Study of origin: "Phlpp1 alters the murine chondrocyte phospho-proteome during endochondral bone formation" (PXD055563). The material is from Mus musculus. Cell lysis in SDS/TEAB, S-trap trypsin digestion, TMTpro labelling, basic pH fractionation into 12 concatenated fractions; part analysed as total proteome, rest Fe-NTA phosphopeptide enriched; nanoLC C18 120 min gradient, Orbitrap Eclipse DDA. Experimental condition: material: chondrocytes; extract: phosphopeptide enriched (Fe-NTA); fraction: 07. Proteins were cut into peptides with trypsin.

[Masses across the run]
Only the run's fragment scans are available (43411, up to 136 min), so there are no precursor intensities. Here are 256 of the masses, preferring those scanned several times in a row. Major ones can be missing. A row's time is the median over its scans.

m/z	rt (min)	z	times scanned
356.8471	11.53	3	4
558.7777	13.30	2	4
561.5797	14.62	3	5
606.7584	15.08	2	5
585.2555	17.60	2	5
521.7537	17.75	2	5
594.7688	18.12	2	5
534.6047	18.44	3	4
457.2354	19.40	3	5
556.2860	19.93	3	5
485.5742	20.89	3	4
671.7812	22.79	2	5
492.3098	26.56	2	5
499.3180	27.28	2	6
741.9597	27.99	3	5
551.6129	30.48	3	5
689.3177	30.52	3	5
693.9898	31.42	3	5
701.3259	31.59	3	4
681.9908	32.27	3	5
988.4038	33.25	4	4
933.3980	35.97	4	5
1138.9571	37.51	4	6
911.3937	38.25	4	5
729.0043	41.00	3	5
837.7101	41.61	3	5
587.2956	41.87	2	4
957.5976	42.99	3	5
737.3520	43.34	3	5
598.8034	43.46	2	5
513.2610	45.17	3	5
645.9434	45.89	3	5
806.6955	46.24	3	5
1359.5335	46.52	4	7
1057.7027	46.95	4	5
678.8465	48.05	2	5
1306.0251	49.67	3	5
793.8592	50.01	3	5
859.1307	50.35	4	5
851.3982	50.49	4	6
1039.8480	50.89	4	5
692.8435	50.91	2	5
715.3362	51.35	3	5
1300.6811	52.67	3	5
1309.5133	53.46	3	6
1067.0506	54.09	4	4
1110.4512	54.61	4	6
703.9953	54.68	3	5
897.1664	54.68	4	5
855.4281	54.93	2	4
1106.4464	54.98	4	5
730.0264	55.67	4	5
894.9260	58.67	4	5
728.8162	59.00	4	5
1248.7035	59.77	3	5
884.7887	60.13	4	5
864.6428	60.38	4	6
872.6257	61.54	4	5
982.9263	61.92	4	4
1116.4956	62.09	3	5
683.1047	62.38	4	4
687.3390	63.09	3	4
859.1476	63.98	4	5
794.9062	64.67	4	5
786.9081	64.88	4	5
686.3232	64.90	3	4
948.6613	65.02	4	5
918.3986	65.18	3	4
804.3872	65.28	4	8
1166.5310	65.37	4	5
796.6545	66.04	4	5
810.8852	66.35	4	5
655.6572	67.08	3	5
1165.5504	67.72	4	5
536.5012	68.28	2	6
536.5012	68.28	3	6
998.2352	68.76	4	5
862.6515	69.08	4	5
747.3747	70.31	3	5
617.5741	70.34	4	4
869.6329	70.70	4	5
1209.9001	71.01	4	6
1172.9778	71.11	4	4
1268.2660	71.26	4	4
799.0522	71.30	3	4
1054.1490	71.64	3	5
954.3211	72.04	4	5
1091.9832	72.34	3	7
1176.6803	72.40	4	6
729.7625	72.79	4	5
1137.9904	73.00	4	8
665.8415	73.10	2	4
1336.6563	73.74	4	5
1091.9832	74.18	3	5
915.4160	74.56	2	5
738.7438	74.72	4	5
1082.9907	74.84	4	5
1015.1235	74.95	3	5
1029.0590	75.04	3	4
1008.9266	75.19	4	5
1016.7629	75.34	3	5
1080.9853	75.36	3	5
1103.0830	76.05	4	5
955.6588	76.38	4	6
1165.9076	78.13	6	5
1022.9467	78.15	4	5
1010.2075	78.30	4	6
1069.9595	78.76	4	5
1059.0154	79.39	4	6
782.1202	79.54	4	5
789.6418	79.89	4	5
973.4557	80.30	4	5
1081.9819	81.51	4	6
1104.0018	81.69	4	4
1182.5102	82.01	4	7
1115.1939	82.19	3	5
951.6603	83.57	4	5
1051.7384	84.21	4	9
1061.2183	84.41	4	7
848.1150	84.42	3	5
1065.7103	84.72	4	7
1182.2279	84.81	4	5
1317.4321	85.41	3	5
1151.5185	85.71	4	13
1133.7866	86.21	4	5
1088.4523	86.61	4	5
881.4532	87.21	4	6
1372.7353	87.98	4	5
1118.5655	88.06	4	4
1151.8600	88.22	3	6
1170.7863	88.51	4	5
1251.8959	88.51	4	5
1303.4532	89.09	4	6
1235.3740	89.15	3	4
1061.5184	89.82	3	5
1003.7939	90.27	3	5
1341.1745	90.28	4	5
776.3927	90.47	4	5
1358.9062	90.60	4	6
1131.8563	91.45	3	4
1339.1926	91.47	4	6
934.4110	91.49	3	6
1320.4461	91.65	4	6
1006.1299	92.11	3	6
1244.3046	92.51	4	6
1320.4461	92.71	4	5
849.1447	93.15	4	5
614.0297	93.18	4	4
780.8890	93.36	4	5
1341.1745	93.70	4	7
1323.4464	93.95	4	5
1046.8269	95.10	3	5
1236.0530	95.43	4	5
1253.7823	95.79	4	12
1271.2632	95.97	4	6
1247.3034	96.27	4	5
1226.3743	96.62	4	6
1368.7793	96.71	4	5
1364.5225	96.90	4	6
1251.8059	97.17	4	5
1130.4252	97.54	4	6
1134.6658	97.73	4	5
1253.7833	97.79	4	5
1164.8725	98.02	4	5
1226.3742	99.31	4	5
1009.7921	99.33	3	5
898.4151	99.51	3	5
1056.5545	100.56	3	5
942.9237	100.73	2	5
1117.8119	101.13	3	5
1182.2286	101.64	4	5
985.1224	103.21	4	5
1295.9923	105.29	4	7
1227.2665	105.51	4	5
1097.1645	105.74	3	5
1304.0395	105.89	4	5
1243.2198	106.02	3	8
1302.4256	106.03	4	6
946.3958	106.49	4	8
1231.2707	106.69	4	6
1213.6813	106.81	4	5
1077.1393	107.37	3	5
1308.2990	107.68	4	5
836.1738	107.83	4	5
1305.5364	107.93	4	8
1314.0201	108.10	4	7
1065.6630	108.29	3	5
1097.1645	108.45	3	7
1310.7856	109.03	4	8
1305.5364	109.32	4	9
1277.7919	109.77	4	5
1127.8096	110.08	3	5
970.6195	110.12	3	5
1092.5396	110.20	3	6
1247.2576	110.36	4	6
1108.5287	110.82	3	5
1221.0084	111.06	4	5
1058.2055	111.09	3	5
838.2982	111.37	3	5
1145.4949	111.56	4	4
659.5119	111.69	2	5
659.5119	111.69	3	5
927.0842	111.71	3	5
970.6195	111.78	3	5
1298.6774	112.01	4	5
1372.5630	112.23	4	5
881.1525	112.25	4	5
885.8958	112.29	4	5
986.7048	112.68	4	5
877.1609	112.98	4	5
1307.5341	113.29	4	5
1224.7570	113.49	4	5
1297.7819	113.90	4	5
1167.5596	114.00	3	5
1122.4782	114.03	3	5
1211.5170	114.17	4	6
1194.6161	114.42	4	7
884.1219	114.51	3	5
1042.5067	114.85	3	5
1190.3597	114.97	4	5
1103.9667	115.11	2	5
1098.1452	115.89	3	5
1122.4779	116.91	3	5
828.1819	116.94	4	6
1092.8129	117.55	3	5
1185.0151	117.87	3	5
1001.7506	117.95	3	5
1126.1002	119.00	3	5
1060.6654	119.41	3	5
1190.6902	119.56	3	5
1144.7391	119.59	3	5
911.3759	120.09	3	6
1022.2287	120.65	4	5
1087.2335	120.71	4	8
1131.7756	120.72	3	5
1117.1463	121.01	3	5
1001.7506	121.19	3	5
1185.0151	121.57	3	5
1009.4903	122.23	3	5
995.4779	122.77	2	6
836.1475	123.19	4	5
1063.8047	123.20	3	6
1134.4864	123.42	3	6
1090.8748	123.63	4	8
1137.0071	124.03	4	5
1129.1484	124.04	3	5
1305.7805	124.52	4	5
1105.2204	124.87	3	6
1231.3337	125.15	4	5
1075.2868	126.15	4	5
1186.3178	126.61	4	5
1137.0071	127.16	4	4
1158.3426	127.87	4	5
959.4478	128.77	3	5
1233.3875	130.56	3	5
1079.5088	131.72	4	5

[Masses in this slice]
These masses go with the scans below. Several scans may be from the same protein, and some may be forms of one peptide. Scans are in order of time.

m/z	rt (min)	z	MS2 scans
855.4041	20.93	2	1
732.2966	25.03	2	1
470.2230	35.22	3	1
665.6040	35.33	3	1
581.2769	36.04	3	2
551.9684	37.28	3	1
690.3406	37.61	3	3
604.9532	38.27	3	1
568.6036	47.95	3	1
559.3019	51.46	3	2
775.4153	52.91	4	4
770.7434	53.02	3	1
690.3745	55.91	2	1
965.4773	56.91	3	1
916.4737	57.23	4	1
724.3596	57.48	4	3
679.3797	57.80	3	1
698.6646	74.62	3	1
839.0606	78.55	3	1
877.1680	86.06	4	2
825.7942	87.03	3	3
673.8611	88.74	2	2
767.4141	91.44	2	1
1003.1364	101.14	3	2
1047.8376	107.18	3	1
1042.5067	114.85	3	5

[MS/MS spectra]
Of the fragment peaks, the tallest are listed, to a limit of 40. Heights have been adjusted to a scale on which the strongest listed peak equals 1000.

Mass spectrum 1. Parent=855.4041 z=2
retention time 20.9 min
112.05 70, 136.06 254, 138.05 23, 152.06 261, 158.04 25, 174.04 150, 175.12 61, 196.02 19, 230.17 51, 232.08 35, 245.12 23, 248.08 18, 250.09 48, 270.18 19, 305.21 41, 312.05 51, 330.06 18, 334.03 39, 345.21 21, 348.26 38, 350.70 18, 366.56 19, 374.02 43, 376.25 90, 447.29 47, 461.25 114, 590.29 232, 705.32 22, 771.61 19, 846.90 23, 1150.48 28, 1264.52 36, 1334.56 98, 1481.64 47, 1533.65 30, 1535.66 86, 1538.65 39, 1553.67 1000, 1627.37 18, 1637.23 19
Labelled peaks: 175.12 [y1 +R], 461.25 [y4 +AQS], 590.29 [y5 +E], 705.32 [y6 +D], 1334.56 [y15], 376.25 [b1 +[+304.2071]-A], 447.29 [b2 +A], 245.12 [y2-NH3], 348.26 [a1], 846.90 [p-NH3++], 305.21 [intact tag]
Sequences that fit:
#1 [+304.2071]-AAGGGGGSGEDEAQSR	90%
Protein: Golgi phosphoprotein 3 (Golph3, Q9CRA5)

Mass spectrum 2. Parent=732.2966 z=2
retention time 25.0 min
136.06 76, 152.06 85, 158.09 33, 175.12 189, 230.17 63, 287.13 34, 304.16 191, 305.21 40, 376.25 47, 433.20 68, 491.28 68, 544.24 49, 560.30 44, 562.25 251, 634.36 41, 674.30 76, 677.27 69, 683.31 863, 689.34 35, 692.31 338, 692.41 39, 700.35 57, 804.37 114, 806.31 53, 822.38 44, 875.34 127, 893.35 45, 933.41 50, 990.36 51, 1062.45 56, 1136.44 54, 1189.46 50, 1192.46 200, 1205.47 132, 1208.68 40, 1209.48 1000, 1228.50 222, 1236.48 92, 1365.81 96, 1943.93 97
Labelled peaks: 175.12 [y1 +R], 304.16 [y2 +E], 433.20 [y3 +E], 562.25 [y4 +E], 677.27 [y5 +D], 806.31 [y6 +E], 376.25 [b1 +[+304.2071]-A], 491.28 [b2 +D], 158.09 [y1-NH3], 287.13 [y2-NH3], 544.24 [y4-H2O], 875.34 [y7-H3PO4], 990.36 [y8-H3PO4], 560.30 [b3-H3PO4], 689.34 [b4-H3PO4], 804.37 [b5-H3PO4], 933.41 [b6-H3PO4], 1062.45 [b7-H3PO4], 683.31 [p-H3PO4++], 305.21 [intact tag]
Sequences that fit:
#1 [+304.2071]-ADS[+79.9663]EDEEER	99%
Protein: Polycomb group RING finger protein 6 (Pcgf6, Q99NA9)

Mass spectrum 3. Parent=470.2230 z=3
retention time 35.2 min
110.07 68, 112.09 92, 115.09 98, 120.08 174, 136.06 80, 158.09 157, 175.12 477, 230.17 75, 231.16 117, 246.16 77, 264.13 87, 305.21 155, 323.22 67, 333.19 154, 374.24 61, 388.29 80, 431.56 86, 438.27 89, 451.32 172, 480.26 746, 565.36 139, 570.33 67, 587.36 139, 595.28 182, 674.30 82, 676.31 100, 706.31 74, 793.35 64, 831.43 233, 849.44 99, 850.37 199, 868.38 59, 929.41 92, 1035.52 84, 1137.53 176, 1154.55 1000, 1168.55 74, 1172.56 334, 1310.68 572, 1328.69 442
Labelled peaks: 175.12 [y1 +R], 333.19 [y3 +GT], 480.26 [y4 +F], 595.28 [y5 +D], 231.16 [b1++ +[+304.2071]-R], 929.41 [b5], 158.09 [y1-NH3], 706.31 [y6-H2O], 793.35 [y7-H3PO4], 850.37 [y8-H3PO4], 587.36 [b3-H3PO4], 831.43 [b5-H3PO4], 1035.52 [b7-H3PO4], 112.09 [immonium R-NH3], 120.08 [immonium F], 305.21 [intact tag]
Sequences that fit:
#1 [+304.2071]-RGS[+79.9663]EDFGTR	99%
Protein: BCLAF1 and THRAP3 family member 3 (Bclaf3, A2AG58)

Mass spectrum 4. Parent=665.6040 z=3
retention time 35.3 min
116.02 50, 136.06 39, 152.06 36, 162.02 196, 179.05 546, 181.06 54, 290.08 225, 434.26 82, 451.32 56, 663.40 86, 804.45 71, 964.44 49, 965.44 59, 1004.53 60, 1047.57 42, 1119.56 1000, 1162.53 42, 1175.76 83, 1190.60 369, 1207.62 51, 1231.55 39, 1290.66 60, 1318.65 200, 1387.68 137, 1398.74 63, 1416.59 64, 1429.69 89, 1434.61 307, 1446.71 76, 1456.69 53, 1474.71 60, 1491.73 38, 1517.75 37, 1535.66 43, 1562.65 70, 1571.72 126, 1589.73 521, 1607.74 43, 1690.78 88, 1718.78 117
Labelled peaks: 179.05 [y1 +C[+57.0215]], 434.26 [b1 +[+304.2071]-E], 804.45 [b4 +VRD], 1004.53 [b6 +EA], 1119.56 [b7 +D], 1190.60 [b8 +A], 1318.65 [b9 +Q], 290.08 [y2-H2O], 1387.68 [b10-H3PO4], 1474.71 [b11-H3PO4], 1589.73 [b12-H3PO4], 1718.78 [b13-H3PO4], 1290.66 [a9]
Sequences that fit:
#1 [+304.2071]-EVRDEADAQS[+79.9663]SDEC[+57.0215]	65%
#2 [+304.2071]-EVRDEADAQSS[+79.9663]DEC[+57.0215]	35%
Protein: DNA-directed RNA polymerase II subunit GRINL1A (Polr2m, Q6P6I6)

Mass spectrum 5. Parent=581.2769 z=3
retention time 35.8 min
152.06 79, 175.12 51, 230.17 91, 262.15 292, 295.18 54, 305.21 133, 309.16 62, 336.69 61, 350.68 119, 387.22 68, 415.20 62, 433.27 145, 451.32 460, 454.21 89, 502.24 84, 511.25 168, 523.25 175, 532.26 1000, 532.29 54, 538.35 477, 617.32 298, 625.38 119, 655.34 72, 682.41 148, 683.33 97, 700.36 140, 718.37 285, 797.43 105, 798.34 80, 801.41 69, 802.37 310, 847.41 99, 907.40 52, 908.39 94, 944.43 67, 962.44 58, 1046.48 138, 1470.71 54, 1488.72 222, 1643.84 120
Labelled peaks: 451.32 [y1 +K[+304.2071]], 538.35 [y2 +S], 625.38 [y3 +S], 682.41 [y4 +G], 797.43 [y5 +D], 433.27 [b1 +[+304.2071]-Q], 617.32 [b3-H3PO4], 718.37 [b4-H3PO4], 798.34 [b4-H2O], 847.41 [b5-H3PO4], 962.44 [b6-H3PO4], 305.21 [intact tag]
Sequences that fit:
#1 [+304.2071]-QS[+79.9663]DTEDGSSK[+304.2071]	99%
Protein: Protein phosphatase 1 regulatory subunit 12A (Ppp1r12a, Q9DBR7)

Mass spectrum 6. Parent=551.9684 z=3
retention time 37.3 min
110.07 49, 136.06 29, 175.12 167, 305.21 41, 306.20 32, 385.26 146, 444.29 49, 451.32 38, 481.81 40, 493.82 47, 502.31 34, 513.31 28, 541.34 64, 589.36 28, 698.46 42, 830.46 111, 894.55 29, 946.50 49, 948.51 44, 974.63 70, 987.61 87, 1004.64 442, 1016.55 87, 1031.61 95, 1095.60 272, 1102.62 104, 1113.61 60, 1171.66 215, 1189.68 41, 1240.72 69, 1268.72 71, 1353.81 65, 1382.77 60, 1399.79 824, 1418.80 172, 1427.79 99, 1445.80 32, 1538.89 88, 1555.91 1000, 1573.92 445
Labelled peaks: 175.12 [y1 +R], 385.26 [y3 +PI], 894.55 [b6], 1031.61 [b7 +H], 830.46 [y8-H3PO4], 1095.60 [y11-H3PO4], 541.34 [b2-NH3], 1171.66 [b9-H3PO4], 1268.72 [b10-H3PO4], 110.07 [immonium H], 305.21 [intact tag]
Sequences that fit:
#1 [+304.2071]-RPPAPAHAS[+79.9663]PIR	99%
Protein: Nestin (Nes, Q6P5H2)

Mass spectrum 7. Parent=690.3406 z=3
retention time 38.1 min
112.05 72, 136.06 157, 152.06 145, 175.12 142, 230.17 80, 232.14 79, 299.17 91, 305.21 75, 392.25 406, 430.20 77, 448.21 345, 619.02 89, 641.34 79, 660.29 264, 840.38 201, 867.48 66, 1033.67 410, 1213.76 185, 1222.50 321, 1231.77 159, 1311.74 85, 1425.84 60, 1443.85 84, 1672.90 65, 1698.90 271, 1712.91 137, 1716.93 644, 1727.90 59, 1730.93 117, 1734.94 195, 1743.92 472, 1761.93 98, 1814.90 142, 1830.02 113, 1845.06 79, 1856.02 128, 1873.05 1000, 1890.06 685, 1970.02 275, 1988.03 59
Labelled peaks: 175.12 [y1 +R], 448.21 [y4 +GSE], 660.29 [y6 +PD], 430.20 [y4-H2O], 840.38 [y8-H3PO4], 1033.67 [b4-H3PO4], 1311.74 [b6-H3PO4], 305.21 [intact tag]
Sequences that fit:
#1 [+304.2071]-RAK[+304.2071]S[+79.9663]PT[+79.9663]PDGSER	90%
Protein: YTH domain-containing protein 1 (Ythdc1, E9Q5K9)

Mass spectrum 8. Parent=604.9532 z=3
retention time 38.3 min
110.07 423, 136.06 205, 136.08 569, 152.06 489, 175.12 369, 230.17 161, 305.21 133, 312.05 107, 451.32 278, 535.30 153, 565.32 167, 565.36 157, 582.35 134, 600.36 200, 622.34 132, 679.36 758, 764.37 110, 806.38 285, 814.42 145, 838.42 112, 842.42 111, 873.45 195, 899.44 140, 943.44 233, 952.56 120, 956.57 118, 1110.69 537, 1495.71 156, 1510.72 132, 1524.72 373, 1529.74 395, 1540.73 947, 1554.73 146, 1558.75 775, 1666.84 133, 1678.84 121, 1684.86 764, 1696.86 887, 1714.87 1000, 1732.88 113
Labelled peaks: 175.12 [y1 +R], 535.30 [b2 +[+304.2071]-TE], 622.34 [b3 +S], 679.36 [b4 +G], 842.42 [b5 +Y], 899.44 [b6 +G], 600.36 [y5-H3PO4], 873.45 [y8-H3PO4], 814.42 [a5], 136.08 [immonium Y], 305.21 [intact tag]
Sequences that fit:
#1 [+304.2071]-TESGYGSESS[+79.9663]LRR	50%
#2 [+304.2071]-TESGYGSES[+79.9663]SLRR	40%
#3 [+304.2071]-TESGYGS[+79.9663]ESSLRR	5%
Protein: Ceramide transfer protein (Cert1, Q9EQG9)

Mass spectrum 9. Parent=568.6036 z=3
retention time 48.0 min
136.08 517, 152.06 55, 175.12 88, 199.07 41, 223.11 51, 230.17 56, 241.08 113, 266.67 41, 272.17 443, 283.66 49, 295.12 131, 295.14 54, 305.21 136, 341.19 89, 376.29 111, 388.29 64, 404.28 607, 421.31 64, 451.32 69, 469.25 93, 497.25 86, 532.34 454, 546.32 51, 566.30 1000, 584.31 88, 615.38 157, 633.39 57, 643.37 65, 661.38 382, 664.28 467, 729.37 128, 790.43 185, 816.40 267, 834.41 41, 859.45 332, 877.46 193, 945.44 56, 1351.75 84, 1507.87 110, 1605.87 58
Labelled peaks: 175.12 [y1 +R], 272.17 [y2 +P], 664.28 [y5 +PQS[+79.9663]], 404.28 [b1 +[+304.2071]-V], 532.34 [b2 +Q], 661.38 [b3 +E], 790.43 [b4 +E], 877.46 [b5 +S], 341.19 [y3-H3PO4], 469.25 [y4-H3PO4], 566.30 [y5-H3PO4], 283.66 [y5-H3PO4++], 729.37 [y6-H3PO4], 816.40 [y7-H3PO4], 945.44 [y8-H3PO4], 643.37 [b3-H2O], 859.45 [b5-H2O], 376.29 [a1], 633.39 [a3], 136.08 [immonium Y], 305.21 [intact tag]
Sequences that fit:
#1 [+304.2071]-VQEESYPQS[+79.9663]PR	99%
Protein: BCLAF1 and THRAP3 family member 3 (Bclaf3, A2AG58)

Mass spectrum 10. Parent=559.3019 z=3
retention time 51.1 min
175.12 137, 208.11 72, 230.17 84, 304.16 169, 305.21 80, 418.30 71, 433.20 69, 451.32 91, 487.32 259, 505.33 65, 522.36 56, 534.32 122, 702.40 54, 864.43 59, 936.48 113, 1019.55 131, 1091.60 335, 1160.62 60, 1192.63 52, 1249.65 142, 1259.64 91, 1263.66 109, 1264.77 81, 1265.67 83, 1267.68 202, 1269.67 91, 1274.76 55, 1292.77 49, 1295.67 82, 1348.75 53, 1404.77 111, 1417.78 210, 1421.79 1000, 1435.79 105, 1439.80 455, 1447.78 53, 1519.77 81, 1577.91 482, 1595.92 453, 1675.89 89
Labelled peaks: 175.12 [y1 +R], 304.16 [y2 +E], 433.20 [y3 +E], 1091.60 [y6 +PK[+304.2071]E], 418.30 [b1 +[+304.2071]-I], 1160.62 [y7-H3PO4], 487.32 [b2-H3PO4], 1274.76 [b6-H3PO4], 702.40 [b7-H3PO4++], 1675.89 [p], 305.21 [intact tag]
Sequences that fit:
#1 [+304.2071]-IS[+79.9663]PK[+304.2071]EEER	99%
Protein: Protein phosphatase 1 regulatory subunit 12A (Ppp1r12a, Q9DBR7)

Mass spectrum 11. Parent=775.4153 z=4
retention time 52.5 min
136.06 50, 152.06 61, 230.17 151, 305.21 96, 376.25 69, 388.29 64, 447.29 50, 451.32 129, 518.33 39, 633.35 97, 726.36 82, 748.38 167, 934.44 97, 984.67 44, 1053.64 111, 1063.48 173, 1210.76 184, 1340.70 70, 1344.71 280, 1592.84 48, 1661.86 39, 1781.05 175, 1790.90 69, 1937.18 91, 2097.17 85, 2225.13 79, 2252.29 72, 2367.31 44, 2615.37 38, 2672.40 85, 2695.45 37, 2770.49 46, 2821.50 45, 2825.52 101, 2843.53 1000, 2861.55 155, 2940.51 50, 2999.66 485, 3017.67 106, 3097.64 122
Labelled peaks: 451.32 [y1 +K[+304.2071]], 984.67 [y3 +TK[+304.2071]], 1210.76 [y5 +PE], 376.25 [b1 +[+304.2071]-A], 447.29 [b2 +A], 518.33 [b3 +A], 633.35 [b4 +D], 748.38 [b5 +D], 934.44 [b7 +GE], 1063.48 [b8 +E], 1592.84 [b10 +PK[+304.2071]], 1661.86 [b11-H3PO4], 1790.90 [b12-H3PO4], 305.21 [intact tag]
Sequences that fit:
#1 [+304.2071]-AAADDGEEPK[+304.2071]S[+79.9663]EPETK[+304.2071]K[+304.2071]	99%
Protein: DNA repair nuclease/redox regulator APEX1 (Apex1, P28352)

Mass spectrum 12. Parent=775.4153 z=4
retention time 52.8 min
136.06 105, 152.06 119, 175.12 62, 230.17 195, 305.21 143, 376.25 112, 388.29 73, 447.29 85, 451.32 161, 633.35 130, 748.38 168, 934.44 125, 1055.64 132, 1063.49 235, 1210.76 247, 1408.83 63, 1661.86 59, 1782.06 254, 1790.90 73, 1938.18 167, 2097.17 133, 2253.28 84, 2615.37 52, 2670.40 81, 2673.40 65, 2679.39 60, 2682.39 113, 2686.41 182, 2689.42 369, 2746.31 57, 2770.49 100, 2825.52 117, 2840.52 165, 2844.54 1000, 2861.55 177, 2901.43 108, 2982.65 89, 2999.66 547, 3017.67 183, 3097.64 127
Same precursor as scan 11 and at about the same time. Shared peaks include that scan's b1, b2, b4, b5, b7, b8, y1 and y5.
Labelled peaks: 451.32 [y1 +K[+304.2071]], 1210.76 [y5], 376.25 [b1 +[+304.2071]-A], 447.29 [b2 +A], 633.35 [b4 +AD], 748.38 [b5 +D], 934.44 [b7 +GE], 1063.49 [b8 +E], 1408.83 [y7-H3PO4], 1938.18 [y9-H3PO4], 2253.28 [y12-H3PO4], 1661.86 [b11-H3PO4], 1790.90 [b12-H3PO4], 305.21 [intact tag]
Sequences that fit:
#1 [+304.2071]-AAADDGEEPK[+304.2071]S[+79.9663]EPETK[+304.2071]K[+304.2071]	99%
Protein: DNA repair nuclease/redox regulator APEX1 (Apex1, P28352)

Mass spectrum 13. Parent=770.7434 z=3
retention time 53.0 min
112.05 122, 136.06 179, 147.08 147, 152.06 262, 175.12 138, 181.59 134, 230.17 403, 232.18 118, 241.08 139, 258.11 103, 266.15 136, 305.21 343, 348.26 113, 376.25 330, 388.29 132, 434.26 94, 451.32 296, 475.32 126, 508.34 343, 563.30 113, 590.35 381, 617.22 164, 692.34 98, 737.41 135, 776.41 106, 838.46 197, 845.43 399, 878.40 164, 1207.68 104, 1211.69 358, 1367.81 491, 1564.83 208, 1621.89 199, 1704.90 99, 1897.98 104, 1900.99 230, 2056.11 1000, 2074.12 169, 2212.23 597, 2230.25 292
Labelled peaks: 451.32 [y1 +K[+304.2071]], 508.34 [y2 +G], 737.41 [y5 +GGD], 838.46 [y6 +T], 1367.81 [y8 +PK[+304.2071]], 376.25 [b1 +[+304.2071]-A], 475.32 [b2 +V], 590.35 [b3 +N[+0.9840]], 776.41 [b5 +GE], 845.43 [b6-H3PO4], 1704.90 [b12-H3PO4], 348.26 [a1], 305.21 [intact tag]
Sequences that fit:
#1 [+304.2071]-AVN[+0.9840]GES[+79.9663]PK[+304.2071]TGGDGK[+304.2071]	90%
Protein: Centrosomal protein of 170 kDa (Cep170, Q6A065)

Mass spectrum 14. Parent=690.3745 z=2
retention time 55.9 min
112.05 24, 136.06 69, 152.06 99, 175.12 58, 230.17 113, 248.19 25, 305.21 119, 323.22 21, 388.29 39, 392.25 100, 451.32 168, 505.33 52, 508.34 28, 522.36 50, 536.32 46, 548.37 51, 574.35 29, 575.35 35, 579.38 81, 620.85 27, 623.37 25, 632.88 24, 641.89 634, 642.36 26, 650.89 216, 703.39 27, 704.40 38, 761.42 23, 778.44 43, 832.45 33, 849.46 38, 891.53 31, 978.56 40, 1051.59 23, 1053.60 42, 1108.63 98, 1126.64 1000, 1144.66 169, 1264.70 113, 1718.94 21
Labelled peaks: 451.32 [y1 +K[+304.2071]], 522.36 [y2 +A], 579.38 [y3 +G], 392.25 [b1 +[+304.2071]-S], 505.33 [b2 +L], 574.35 [b3-H3PO4], 703.39 [b4-H3PO4], 305.21 [intact tag]
Sequences that fit:
#1 [+304.2071]-SLS[+79.9663]EGAK[+304.2071]	90%
Protein: Rootletin (Crocc, Q8CJ40)

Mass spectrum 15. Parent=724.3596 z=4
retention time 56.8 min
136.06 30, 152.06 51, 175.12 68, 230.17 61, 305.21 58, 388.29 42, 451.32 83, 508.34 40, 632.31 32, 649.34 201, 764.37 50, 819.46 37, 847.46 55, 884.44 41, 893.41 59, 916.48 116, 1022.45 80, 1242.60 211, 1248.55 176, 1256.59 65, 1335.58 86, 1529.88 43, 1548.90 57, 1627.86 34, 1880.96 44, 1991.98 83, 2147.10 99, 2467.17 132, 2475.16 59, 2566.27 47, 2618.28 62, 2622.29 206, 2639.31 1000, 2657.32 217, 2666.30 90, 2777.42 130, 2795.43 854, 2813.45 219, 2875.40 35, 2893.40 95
Labelled peaks: 175.12 [y1 +R], 649.34 [y5], 764.37 [y6 +D], 893.41 [y7 +E], 1022.45 [y8 +E], 1248.55 [y10 +PE], 1335.58 [y11 +S], 884.44 [y12++ +K[+304.2071]], 1880.96 [y13 +L], 847.46 [b4], 632.31 [y5-NH3], 916.48 [b5-H3PO4], 1548.90 [b8-H3PO4], 1242.60 [b15-H2O++], 819.46 [a4], 305.21 [intact tag]
Sequences that fit:
#1 [+304.2071]-ERQES[+79.9663]LK[+304.2071]SPEEEDQQAFR	95%
Protein: Nestin (Nes, Q6P5H2)

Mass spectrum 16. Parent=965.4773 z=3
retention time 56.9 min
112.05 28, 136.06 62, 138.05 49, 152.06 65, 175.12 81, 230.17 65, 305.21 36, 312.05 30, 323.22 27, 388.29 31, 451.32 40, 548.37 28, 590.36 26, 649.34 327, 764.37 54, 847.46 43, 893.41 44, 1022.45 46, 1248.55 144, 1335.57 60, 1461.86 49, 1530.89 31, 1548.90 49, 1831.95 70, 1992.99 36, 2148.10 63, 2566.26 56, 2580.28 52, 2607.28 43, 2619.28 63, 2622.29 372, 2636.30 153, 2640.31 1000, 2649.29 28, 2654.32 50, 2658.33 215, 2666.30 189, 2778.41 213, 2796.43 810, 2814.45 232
Same neutral mass as scan 15, at another charge and at about the same time. Shared peaks include that scan's b4, y1, y5, y6, y7, y8, y10 and y11.
Labelled peaks: 175.12 [y1 +R], 649.34 [y5], 764.37 [y6 +D], 893.41 [y7 +E], 1022.45 [y8 +E], 1248.55 [y10 +PE], 1335.57 [y11 +S], 590.36 [b2 +[+304.2071]-ER], 847.46 [b4 +QE], 1461.86 [b7-H3PO4], 1548.90 [b8-H3PO4], 2148.10 [b13-H3PO4], 305.21 [intact tag]
Sequences that fit:
#1 [+304.2071]-ERQES[+79.9663]LK[+304.2071]SPEEEDQQAFR	90%
#2 [+304.2071]-ERQESLK[+304.2071]S[+79.9663]PEEEDQQAFR	10%
Protein: Nestin (Nes, Q6P5H2)

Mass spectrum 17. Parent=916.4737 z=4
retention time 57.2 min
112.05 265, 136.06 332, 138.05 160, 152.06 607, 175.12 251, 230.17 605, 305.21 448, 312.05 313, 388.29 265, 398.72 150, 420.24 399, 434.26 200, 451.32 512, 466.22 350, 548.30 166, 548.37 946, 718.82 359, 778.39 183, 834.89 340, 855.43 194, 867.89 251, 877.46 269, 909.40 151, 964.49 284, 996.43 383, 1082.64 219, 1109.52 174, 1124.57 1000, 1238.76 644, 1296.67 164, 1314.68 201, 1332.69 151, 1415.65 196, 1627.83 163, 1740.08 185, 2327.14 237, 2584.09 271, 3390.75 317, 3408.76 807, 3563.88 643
Labelled peaks: 451.32 [y1 +K[+304.2071]], 1238.76 [y5], 434.26 [b1 +[+304.2071]-E], 548.30 [b2 +N], 909.40 [b5 +C[+57.0215]NS], 996.43 [b6 +S], 1109.52 [b7 +I], 1740.08 [y7-H3PO4], 2327.14 [b16-H3PO4], 305.21 [intact tag]
Sequences that fit:
#1 [+304.2071]-ENC[+57.0215]NSSIEENSGTVK[+304.2071]S[+79.9663]PEK[+304.2071]EK[+304.2071]	85%
Protein: Nestin (Nes, Q6P5H2)

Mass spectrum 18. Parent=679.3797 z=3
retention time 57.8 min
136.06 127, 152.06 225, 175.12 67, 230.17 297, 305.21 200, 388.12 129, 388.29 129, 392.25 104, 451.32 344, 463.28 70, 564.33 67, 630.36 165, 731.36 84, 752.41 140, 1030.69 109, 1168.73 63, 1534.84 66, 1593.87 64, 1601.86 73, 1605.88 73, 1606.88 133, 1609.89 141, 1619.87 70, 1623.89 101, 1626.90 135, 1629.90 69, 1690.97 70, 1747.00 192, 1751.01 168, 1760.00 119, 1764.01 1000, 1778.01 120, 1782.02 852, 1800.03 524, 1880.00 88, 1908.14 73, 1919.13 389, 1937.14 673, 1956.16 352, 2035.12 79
Labelled peaks: 451.32 [y1 +K[+304.2071]], 1030.69 [y3 +FK[+304.2071]], 392.25 [b1 +[+304.2071]-S], 463.28 [b2 +A], 564.33 [b3 +T], 752.41 [b5 +ST], 305.21 [intact tag]
Sequences that fit:
#1 [+304.2071]-SATSTSS[+79.9663]FK[+304.2071]K[+304.2071]	50%
#2 [+304.2071]-SATSTS[+79.9663]SFK[+304.2071]K[+304.2071]	25%
#3 [+304.2071]-SATS[+79.9663]TSSFK[+304.2071]K[+304.2071]	5%
Protein: Ceramide transfer protein (Cert1, Q9EQG9), if the peptide is right

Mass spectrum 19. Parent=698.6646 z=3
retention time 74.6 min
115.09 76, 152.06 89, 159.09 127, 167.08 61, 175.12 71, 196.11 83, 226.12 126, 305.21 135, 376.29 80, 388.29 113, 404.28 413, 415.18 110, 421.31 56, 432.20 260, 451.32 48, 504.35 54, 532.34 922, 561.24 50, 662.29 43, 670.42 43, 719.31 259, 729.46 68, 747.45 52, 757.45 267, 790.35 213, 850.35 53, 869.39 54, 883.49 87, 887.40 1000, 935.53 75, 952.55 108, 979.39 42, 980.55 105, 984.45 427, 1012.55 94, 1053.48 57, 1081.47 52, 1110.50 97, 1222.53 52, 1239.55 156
Labelled peaks: 175.12 [y1 +R], 432.20 [y3 +PC[+57.0215]], 561.24 [y4 +E], 662.29 [y5 +T], 719.31 [y6 +G], 790.35 [y7 +A], 887.40 [y8 +P], 984.45 [y9 +P], 404.28 [b1 +[+304.2071]-V], 532.34 [b2 +Q], 757.45 [b4 +PQ], 415.18 [y3-NH3], 869.39 [y8-H2O], 1053.48 [y10-H3PO4], 1239.55 [y11-H3PO4], 1012.55 [b6-H3PO4], 376.29 [a1], 504.35 [a2], 729.46 [a4], 226.12 [internal QP], 159.09 [immonium W], 305.21 [intact tag]
Sequences that fit:
#1 [+304.2071]-VQPQWS[+79.9663]PPAGTEPC[+57.0215]R	99%
Protein: Cysteine--tRNA ligase, cytoplasmic (Cars1, Q9ER72)

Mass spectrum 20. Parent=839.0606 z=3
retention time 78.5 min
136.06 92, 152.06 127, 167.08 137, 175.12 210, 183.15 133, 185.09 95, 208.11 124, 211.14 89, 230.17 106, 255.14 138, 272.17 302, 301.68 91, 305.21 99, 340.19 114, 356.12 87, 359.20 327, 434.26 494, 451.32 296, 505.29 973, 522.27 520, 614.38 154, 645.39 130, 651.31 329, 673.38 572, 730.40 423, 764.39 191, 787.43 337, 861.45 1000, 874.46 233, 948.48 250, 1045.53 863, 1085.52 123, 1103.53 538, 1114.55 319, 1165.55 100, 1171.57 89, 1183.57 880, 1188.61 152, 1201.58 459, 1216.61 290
Labelled peaks: 175.12 [y1 +R], 272.17 [y2 +P], 359.20 [y3 +S], 522.27 [y4 +Y], 651.31 [y5 +E], 764.39 [y6 +L], 861.45 [y7 +P], 948.48 [y8 +S], 1045.53 [y9 +P], 434.26 [b1 +[+304.2071]-E], 505.29 [b2 +A], 673.38 [b4 +PA], 730.40 [b5 +G], 787.43 [b6 +G], 874.46 [b7 +S], 1103.53 [b10 +GDG], 1216.61 [b11 +L], 255.14 [y2-NH3], 1114.55 [y10-H3PO4], 1201.58 [y11-H3PO4], 1085.52 [b10-H2O], 645.39 [a4], 1188.61 [a11], 167.08 [internal PS-H2O], 183.15 [internal PL-CO], 185.09 [internal PS], 211.14 [internal PL], 340.19 [internal PLE], 305.21 [intact tag]
Sequences that fit:
#1 [+304.2071]-EAPAGGSGDGLSS[+79.9663]PSPLEYSPR	98%
Protein: Rootletin (Crocc, Q8CJ40)

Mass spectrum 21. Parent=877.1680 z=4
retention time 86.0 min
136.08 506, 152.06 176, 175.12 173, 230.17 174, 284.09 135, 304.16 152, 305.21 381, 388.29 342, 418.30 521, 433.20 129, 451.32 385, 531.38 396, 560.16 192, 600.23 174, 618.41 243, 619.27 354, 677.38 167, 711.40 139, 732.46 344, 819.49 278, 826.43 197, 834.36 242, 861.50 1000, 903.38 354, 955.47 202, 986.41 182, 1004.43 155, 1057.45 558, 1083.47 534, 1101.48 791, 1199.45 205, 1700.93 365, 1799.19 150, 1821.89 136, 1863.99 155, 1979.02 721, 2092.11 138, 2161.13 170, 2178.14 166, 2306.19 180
Labelled peaks: 175.12 [y1 +R], 304.16 [y2 +E], 433.20 [y3 +E], 619.27 [y5 +GE], 834.36 [y7 +SQ], 1199.45 [y10 +PTS[+79.9663]], 600.23 [y10++], 418.30 [b1 +[+304.2071]-I], 531.38 [b2 +L], 618.41 [b3 +S], 732.46 [b4 +N], 861.50 [b5 +E], 1700.93 [b9], 1863.99 [b10 +Y], 1979.02 [b11 +D], 2092.11 [b12 +L], 1004.43 [y9-H3PO4], 1101.48 [y10-H3PO4], 2161.13 [b13-H2O], 677.38 [internal EDK[+304.2071]], 711.40 [internal DK[+304.2071]Y], 826.43 [internal DK[+304.2071]YD], 136.08 [immonium Y], 305.21 [intact tag]
Sequences that fit:
#1 [+304.2071]-ILSNEYEDK[+304.2071]YDLSQPTS[+79.9663]SQGEEER	75%
#2 [+304.2071]-ILSNEYEDK[+304.2071]YDLSQPT[+79.9663]SSQGEEER	20%
Protein: Coiled-coil domain-containing protein 80 (Ccdc80, Q8R2G6)

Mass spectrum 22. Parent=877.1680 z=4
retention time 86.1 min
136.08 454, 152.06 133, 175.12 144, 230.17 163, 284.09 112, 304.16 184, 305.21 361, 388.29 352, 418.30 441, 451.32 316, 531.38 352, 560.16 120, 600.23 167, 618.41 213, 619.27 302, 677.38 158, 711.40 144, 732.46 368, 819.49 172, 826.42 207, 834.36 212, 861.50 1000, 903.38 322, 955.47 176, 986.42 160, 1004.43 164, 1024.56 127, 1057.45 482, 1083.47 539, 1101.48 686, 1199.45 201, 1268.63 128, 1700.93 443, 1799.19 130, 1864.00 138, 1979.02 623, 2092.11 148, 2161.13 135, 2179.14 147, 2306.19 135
Labelled peaks: 175.12 [y1 +R], 304.16 [y2 +E], 619.27 [y5 +GEE], 834.36 [y7 +SQ], 1199.45 [y10 +PTS[+79.9663]], 600.23 [y10++], 418.30 [b1 +[+304.2071]-I], 531.38 [b2 +L], 618.41 [b3 +S], 732.46 [b4 +N], 861.50 [b5 +E], 1024.56 [b6 +Y], 1268.63 [b8 +ED], 1700.93 [b9 +K[+304.2071]], 1864.00 [b10 +Y], 1979.02 [b11 +D], 2092.11 [b12 +L], 2179.14 [b13 +S], 1004.43 [y9-H3PO4], 1101.48 [y10-H3PO4], 2161.13 [b13-H2O], 677.38 [internal EDK[+304.2071]], 711.40 [internal DK[+304.2071]Y], 826.42 [internal DK[+304.2071]YD], 136.08 [immonium Y], 305.21 [intact tag]
Sequences that fit:
#1 [+304.2071]-ILSNEYEDK[+304.2071]YDLSQPTS[+79.9663]SQGEEER	75%
#2 [+304.2071]-ILSNEYEDK[+304.2071]YDLSQPT[+79.9663]SSQGEEER	20%
Protein: Coiled-coil domain-containing protein 80 (Ccdc80, Q8R2G6)

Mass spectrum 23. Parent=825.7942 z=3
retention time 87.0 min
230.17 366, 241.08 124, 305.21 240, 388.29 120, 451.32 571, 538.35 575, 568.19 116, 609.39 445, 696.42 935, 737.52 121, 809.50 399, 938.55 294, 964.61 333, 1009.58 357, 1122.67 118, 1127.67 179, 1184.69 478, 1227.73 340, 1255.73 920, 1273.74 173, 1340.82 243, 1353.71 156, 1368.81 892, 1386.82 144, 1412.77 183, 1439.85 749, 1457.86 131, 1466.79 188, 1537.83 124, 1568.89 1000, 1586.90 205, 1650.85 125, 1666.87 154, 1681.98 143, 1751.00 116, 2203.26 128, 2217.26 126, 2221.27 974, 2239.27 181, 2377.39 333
Labelled peaks: 451.32 [y1 +K[+304.2071]], 538.35 [y2 +S], 609.39 [y3 +A], 696.42 [y4 +S], 809.50 [y5 +I], 938.55 [y6 +E], 1009.58 [y7 +A], 1122.67 [y8 +L], 737.52 [b1 +[+304.2071]-K[+304.2071]], 1353.71 [b7], 1466.79 [b8 +L], 1537.83 [b9 +A], 1666.87 [b10 +E], 964.61 [b4-H3PO4], 1127.67 [b5-H3PO4], 1184.69 [b6-H3PO4], 1255.73 [b7-H3PO4], 1368.81 [b8-H3PO4], 1439.85 [b9-H3PO4], 1568.89 [b10-H3PO4], 1681.98 [b11-H3PO4], 305.21 [intact tag]
Sequences that fit:
#1 [+304.2071]-K[+304.2071]TGS[+79.9663]YGALAEISASK[+304.2071]	90%
#2 [+304.2071]-K[+304.2071]T[+79.9663]GSYGALAEISASK[+304.2071]	10%
Protein: Protein phosphatase 1 regulatory subunit 12A (Ppp1r12a, Q9DBR7)

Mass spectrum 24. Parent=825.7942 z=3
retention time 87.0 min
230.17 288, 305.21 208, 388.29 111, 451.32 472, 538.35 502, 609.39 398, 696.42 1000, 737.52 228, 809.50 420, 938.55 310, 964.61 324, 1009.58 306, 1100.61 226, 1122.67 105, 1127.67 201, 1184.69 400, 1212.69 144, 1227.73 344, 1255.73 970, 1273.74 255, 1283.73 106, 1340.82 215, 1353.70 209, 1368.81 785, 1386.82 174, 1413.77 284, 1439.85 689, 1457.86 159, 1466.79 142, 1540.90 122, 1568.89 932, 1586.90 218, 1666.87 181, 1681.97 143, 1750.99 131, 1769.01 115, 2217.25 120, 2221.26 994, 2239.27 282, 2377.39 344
The same precursor as scan 23 and at about the same time. The peaks in common include that scan's y1, y2, y3, y4, y5, y6, y7 and y8.
Labelled peaks: 451.32 [y1 +K[+304.2071]], 538.35 [y2 +S], 609.39 [y3 +A], 696.42 [y4 +S], 809.50 [y5 +I], 938.55 [y6 +E], 1009.58 [y7 +A], 1122.67 [y8 +L], 737.52 [b1 +[+304.2071]-K[+304.2071]], 1353.70 [b7], 1466.79 [b8 +L], 1666.87 [b10 +AE], 964.61 [b4-H3PO4], 1127.67 [b5-H3PO4], 1184.69 [b6-H3PO4], 1255.73 [b7-H3PO4], 1368.81 [b8-H3PO4], 1439.85 [b9-H3PO4], 1568.89 [b10-H3PO4], 1681.97 [b11-H3PO4], 1769.01 [b12-H3PO4], 305.21 [intact tag]
Sequences that fit:
#1 [+304.2071]-K[+304.2071]TGS[+79.9663]YGALAEISASK[+304.2071]	85%
#2 [+304.2071]-K[+304.2071]T[+79.9663]GSYGALAEISASK[+304.2071]	10%
Protein: Protein phosphatase 1 regulatory subunit 12A (Ppp1r12a, Q9DBR7)

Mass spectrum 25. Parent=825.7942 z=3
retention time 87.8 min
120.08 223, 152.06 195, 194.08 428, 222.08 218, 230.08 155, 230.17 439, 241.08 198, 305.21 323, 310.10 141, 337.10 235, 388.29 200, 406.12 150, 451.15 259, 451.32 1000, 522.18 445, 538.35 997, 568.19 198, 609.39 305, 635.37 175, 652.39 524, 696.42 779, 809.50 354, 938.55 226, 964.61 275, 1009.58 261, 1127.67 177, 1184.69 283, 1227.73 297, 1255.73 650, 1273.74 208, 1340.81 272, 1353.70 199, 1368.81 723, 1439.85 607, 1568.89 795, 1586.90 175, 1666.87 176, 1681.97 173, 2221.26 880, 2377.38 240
Same precursor as scan 23. Shared peaks include scan 23's b10, y1, y2, y3, y4, y5, y6 and y7.
Labelled peaks: 451.32 [y1 +K[+304.2071]], 538.35 [y2 +S], 609.39 [y3 +A], 696.42 [y4 +S], 809.50 [y5 +I], 938.55 [y6 +E], 1009.58 [y7 +A], 1353.70 [b7], 1666.87 [b10 +LAE], 964.61 [b4-H3PO4], 1127.67 [b5-H3PO4], 1184.69 [b6-H3PO4], 1255.73 [b7-H3PO4], 1368.81 [b8-H3PO4], 1439.85 [b9-H3PO4], 1568.89 [b10-H3PO4], 1681.97 [b11-H3PO4], 305.21 [intact tag]
Sequences that fit:
#1 [+304.2071]-K[+304.2071]TGS[+79.9663]YGALAEISASK[+304.2071]	85%
#2 [+304.2071]-K[+304.2071]T[+79.9663]GSYGALAEISASK[+304.2071]	15%
Protein: Protein phosphatase 1 regulatory subunit 12A (Ppp1r12a, Q9DBR7)

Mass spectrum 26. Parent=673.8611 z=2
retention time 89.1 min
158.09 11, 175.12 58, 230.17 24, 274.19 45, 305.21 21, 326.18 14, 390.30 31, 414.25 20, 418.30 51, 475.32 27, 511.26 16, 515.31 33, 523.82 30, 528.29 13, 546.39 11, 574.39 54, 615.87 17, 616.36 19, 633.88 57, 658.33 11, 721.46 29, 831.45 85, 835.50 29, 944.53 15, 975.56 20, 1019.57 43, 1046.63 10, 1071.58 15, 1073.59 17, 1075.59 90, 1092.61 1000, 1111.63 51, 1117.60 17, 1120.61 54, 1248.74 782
Labelled peaks: 175.12 [y1 +R], 274.19 [y2 +V], 418.30 [b1 +[+304.2071]-I], 475.32 [b2 +G], 574.39 [b3 +V], 721.46 [b4 +F], 835.50 [b5 +N], 158.09 [y1-NH3], 414.25 [y4-H3PO4], 528.29 [y5-H3PO4], 831.45 [y8-H3PO4], 975.56 [b7-H3PO4], 390.30 [a1], 546.39 [a3], 305.21 [intact tag]
Sequences that fit:
#1 [+304.2071]-IGVFNAS[+79.9663]VR	99%
Protein: Ras-related protein Rab-23 (Rab23, Q9D4I9)

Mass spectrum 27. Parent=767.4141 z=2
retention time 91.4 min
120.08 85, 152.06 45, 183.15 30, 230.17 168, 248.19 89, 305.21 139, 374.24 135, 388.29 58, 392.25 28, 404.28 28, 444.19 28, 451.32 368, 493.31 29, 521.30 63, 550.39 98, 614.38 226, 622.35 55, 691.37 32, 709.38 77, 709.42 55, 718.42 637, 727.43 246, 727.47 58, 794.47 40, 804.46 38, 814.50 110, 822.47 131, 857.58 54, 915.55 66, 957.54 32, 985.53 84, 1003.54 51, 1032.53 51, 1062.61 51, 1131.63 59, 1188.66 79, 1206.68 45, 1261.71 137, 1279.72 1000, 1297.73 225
Labelled peaks: 451.32 [y1 +K[+304.2071]], 614.38 [y2 +Y], 727.47 [y3 +L], 814.50 [y4 +S], 915.55 [y5 +T], 1062.61 [y6 +F], 521.30 [b2-H3PO4], 622.35 [b3-H3PO4], 709.38 [b4-H3PO4], 822.47 [b5-H3PO4], 985.53 [b6-H3PO4], 718.42 [p-H3PO4++], 120.08 [immonium F], 305.21 [intact tag]
Sequences that fit:
#1 [+304.2071]-S[+79.9663]FTSLYK[+304.2071]	99%
Protein: Centrosomal protein of 170 kDa (Cep170, Q6A065)

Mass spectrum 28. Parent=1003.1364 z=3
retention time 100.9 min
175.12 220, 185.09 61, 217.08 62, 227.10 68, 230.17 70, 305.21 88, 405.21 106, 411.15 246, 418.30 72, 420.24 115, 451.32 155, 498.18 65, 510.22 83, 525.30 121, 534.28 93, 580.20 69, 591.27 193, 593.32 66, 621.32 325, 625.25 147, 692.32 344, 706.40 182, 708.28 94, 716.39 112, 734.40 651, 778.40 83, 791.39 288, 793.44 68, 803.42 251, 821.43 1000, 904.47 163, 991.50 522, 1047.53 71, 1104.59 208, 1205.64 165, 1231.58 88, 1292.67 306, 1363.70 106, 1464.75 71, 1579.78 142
Labelled peaks: 175.12 [y1 +R], 405.21 [y3 +TE], 591.27 [y5 +GE], 692.32 [y6 +T], 791.39 [y7 +V], 904.47 [y8 +L], 991.50 [y9 +S], 1104.59 [y10 +I], 1205.64 [y11 +T], 1292.67 [y12 +S], 1363.70 [y13 +A], 1464.75 [y14 +T], 1579.78 [y15 +D], 420.24 [b1 +[+304.2071]-D], 534.28 [b2 +N], 621.32 [b3 +S], 734.40 [b4 +I], 821.43 [b5 +S], 1047.53 [b7 +PE], 716.39 [b4-H2O], 803.42 [b5-H2O], 1231.58 [b9-H3PO4], 593.32 [a3], 706.40 [a4], 793.44 [a5], 185.09 [internal SP], 217.08 [internal DT], 227.10 [internal PE], 305.21 [intact tag]
Sequences that fit:
#1 [+304.2071]-DNSISPES[+79.9663]DVDTASTISLVTGETER	99%
Protein: Centrosomal protein of 170 kDa (Cep170, Q6A065)

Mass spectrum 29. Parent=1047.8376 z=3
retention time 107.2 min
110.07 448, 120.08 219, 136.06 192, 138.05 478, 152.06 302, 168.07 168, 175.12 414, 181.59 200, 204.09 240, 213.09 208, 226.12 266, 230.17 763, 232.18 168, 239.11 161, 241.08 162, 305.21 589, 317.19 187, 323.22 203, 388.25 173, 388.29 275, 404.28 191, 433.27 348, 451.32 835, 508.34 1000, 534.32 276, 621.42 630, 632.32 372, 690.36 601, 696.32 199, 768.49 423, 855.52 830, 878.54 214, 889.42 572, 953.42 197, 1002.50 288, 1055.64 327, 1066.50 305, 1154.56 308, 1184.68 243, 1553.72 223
Labelled peaks: 451.32 [y1 +K[+304.2071]], 508.34 [y2 +G], 621.42 [y3 +L], 768.49 [y4 +F], 855.52 [y5 +S], 1055.64 [y7 +TV], 1184.68 [y8 +E], 696.32 [b3 +[+304.2071]-M[+15.9949]ED], 953.42 [b5 +QE], 1066.50 [b6 +L], 632.32 [b3-CH4SO], 889.42 [b5-CH4SO], 1002.50 [b6-CH4SO], 110.07 [immonium H], 120.08 [immonium F], 305.21 [intact tag]
Sequences that fit:
#1 [+304.2071]-M[+15.9949]EDQELM[+15.9949]S[+79.9663]PEHTLETVSFLGK[+304.2071]	80%
#2 [+304.2071]-M[+15.9949]EDQELM[+15.9949]SPEHT[+79.9663]LETVSFLGK[+304.2071]	15%
Protein: Nestin (Nes, Q6P5H2)

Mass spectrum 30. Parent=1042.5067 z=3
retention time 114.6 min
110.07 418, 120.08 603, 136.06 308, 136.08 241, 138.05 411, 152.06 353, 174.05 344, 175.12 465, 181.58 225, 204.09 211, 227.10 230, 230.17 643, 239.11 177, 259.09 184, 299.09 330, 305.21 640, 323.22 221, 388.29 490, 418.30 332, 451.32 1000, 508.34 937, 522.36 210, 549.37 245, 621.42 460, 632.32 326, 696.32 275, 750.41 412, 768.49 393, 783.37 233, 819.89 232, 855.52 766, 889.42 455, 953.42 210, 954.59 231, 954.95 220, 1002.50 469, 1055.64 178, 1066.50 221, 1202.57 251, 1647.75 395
Labelled peaks: 451.32 [y1 +K[+304.2071]], 508.34 [y2 +G], 621.42 [y3 +L], 768.49 [y4 +F], 855.52 [y5 +S], 954.59 [y6 +V], 1055.64 [y7 +T], 696.32 [b3 +[+304.2071]-M[+15.9949]ED], 953.42 [b5 +QE], 1066.50 [b6 +L], 632.32 [b3-CH4SO], 889.42 [b5-CH4SO], 1002.50 [b6-CH4SO], 110.07 [immonium H], 120.08 [immonium F], 305.21 [intact tag]
Sequences that fit:
#1 [+304.2071]-M[+15.9949]EDQELMS[+79.9663]PEHTLETVSFLGK[+304.2071]	80%
#2 [+304.2071]-M[+15.9949]EDQELMSPEHT[+79.9663]LETVSFLGK[+304.2071]	15%
Protein: Nestin (Nes, Q6P5H2)

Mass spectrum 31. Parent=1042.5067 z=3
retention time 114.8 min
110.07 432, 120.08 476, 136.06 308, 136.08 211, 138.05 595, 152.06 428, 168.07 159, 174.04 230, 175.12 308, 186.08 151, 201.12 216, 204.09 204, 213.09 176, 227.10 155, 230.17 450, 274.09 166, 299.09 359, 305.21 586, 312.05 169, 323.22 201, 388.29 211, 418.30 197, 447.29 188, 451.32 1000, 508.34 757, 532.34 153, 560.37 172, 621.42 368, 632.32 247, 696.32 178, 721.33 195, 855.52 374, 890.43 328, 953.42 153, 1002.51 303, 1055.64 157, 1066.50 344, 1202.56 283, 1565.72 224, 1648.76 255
Labelled peaks: 451.32 [y1 +K[+304.2071]], 508.34 [y2 +G], 621.42 [y3 +L], 855.52 [y5 +SF], 1055.64 [y7 +TV], 696.32 [b3 +[+304.2071]-M[+15.9949]ED], 953.42 [b5 +QE], 1066.50 [b6 +L], 632.32 [b3-CH4SO], 1002.51 [b6-CH4SO], 110.07 [immonium H], 120.08 [immonium F], 305.21 [intact tag]
Sequences that fit:
#1 [+304.2071]-M[+15.9949]EDQELMS[+79.9663]PEHTLETVSFLGK[+304.2071]	70%
#2 [+304.2071]-M[+15.9949]EDQELMSPEHT[+79.9663]LETVSFLGK[+304.2071]	15%
Protein: Nestin (Nes, Q6P5H2)

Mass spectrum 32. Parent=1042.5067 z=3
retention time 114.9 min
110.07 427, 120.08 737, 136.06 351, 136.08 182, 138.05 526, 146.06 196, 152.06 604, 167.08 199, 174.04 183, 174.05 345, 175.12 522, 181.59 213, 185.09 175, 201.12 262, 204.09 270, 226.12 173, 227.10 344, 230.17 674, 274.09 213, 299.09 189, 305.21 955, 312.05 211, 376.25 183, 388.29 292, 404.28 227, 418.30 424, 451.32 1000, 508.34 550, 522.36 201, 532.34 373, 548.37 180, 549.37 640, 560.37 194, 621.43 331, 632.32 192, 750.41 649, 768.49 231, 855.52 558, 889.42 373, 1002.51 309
Labelled peaks: 451.32 [y1 +K[+304.2071]], 508.34 [y2 +G], 621.43 [y3 +L], 768.49 [y4 +F], 855.52 [y5 +S], 632.32 [b3-CH4SO], 889.42 [b5-CH4SO], 1002.51 [b6-CH4SO], 110.07 [immonium H], 120.08 [immonium F], 305.21 [intact tag]
Sequences that fit:
#1 [+304.2071]-M[+15.9949]EDQELMS[+79.9663]PEHTLETVSFLGK[+304.2071]	45%
#2 [+304.2071]-M[+15.9949]EDQELMSPEHTLET[+79.9663]VSFLGK[+304.2071]	20%
#3 [+304.2071]-MEDQELM[+15.9949]SPEHT[+79.9663]LETVSFLGK[+304.2071]	10%
#4 [+304.2071]-M[+15.9949]EDQELMSPEHT[+79.9663]LETVSFLGK[+304.2071]	10%
Protein: Nestin (Nes, Q6P5H2)

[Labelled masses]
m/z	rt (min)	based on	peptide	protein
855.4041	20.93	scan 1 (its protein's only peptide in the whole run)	[+304.2071]-AAGGGGGSGEDEAQSR	Golph3 (rests on one peptide)
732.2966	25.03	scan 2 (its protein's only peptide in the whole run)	[+304.2071]-ADS[+79.9663]EDEEER	Pcgf6 (rests on one peptide)
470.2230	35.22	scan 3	[+304.2071]-RGS[+79.9663]EDFGTR	Bclaf3
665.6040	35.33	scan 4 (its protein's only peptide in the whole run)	[+304.2071]-EVRDEADAQS[+79.9663]SDEC[+57.0215] (site uncertain)	Polr2m (rests on one peptide)
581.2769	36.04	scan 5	[+304.2071]-QS[+79.9663]DTEDGSSK[+304.2071]	Ppp1r12a
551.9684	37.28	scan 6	[+304.2071]-RPPAPAHAS[+79.9663]PIR	Nes
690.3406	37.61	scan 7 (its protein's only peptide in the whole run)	[+304.2071]-RAK[+304.2071]S[+79.9663]PT[+79.9663]PDGSER	Ythdc1 (rests on one peptide)
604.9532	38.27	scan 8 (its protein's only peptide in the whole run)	[+304.2071]-TESGYGSESS[+79.9663]LRR (site uncertain)	Cert1 (rests on one peptide)
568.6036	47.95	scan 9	[+304.2071]-VQEESYPQS[+79.9663]PR	Bclaf3
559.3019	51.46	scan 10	[+304.2071]-IS[+79.9663]PK[+304.2071]EEER	Ppp1r12a
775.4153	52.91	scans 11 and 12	[+304.2071]-AAADDGEEPK[+304.2071]S[+79.9663]EPETK[+304.2071]K[+304.2071]	Apex1
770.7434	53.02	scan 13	[+304.2071]-AVN[+0.9840]GES[+79.9663]PK[+304.2071]TGGDGK[+304.2071]	Cep170
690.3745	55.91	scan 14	[+304.2071]-SLS[+79.9663]EGAK[+304.2071]	Crocc
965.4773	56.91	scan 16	[+304.2071]-ERQES[+79.9663]LK[+304.2071]SPEEEDQQAFR (site uncertain)	Nes
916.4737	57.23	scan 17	[+304.2071]-ENC[+57.0215]NSSIEENSGTVK[+304.2071]S[+79.9663]PEK[+304.2071]EK[+304.2071]	Nes
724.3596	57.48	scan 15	[+304.2071]-ERQES[+79.9663]LK[+304.2071]SPEEEDQQAFR	Nes
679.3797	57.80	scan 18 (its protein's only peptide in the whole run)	[+304.2071]-SATSTSS[+79.9663]FK[+304.2071]K[+304.2071] (only a guess)	Cert1, if the peptide is right (rests on one peptide)
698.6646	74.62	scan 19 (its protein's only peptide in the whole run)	[+304.2071]-VQPQWS[+79.9663]PPAGTEPC[+57.0215]R	Cars1 (rests on one peptide)
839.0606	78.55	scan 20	[+304.2071]-EAPAGGSGDGLSS[+79.9663]PSPLEYSPR	Crocc
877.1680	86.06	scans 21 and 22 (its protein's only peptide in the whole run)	[+304.2071]-ILSNEYEDK[+304.2071]YDLSQPTS[+79.9663]SQGEEER (site uncertain)	Ccdc80 (rests on one peptide)
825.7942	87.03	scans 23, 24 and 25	[+304.2071]-K[+304.2071]TGS[+79.9663]YGALAEISASK[+304.2071] (site uncertain)	Ppp1r12a
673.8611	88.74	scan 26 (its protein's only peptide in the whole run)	[+304.2071]-IGVFNAS[+79.9663]VR	Rab23 (rests on one peptide)
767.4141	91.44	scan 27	[+304.2071]-S[+79.9663]FTSLYK[+304.2071]	Cep170
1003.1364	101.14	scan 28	[+304.2071]-DNSISPES[+79.9663]DVDTASTISLVTGETER	Cep170
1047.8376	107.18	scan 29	[+304.2071]-M[+15.9949]EDQELM[+15.9949]S[+79.9663]PEHTLETVSFLGK[+304.2071] (site uncertain)	Nes
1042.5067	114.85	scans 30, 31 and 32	[+304.2071]-M[+15.9949]EDQELMS[+79.9663]PEHTLETVSFLGK[+304.2071] (site uncertain)	Nes

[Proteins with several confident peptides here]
- Scans 3 and 9: 2 peptides of BCLAF1 and THRAP3 family member 3 (Bclaf3, A2AG58). These scans cover residues 197-216 of its 752 residues.
- Scans 5, 10, 23, 24 and 25: 3 peptides of Protein phosphatase 1 regulatory subunit 12A (Ppp1r12a, Q9DBR7). These scans cover residues 421-428, 442-456 and 869-878 of its 1029 residues.
- Scans 6, 15, 16, 17, 29, 30, 31 and 32: 4 peptides of Nestin (Nes, Q6P5H2). These scans cover residues 161-172, 560-580, 616-636 and 724-741 of its 1864 residues.
- Scans 13, 27 and 28: 3 peptides of Centrosomal protein of 170 kDa (Cep170, Q6A065). These scans cover residues 697-710, 918-942 and 950-956 of its 1588 residues.
- Scans 14 and 20: 2 peptides of Rootletin (Crocc, Q8CJ40). These scans cover residues 1205-1211 and 1457-1478 of its 2009 residues.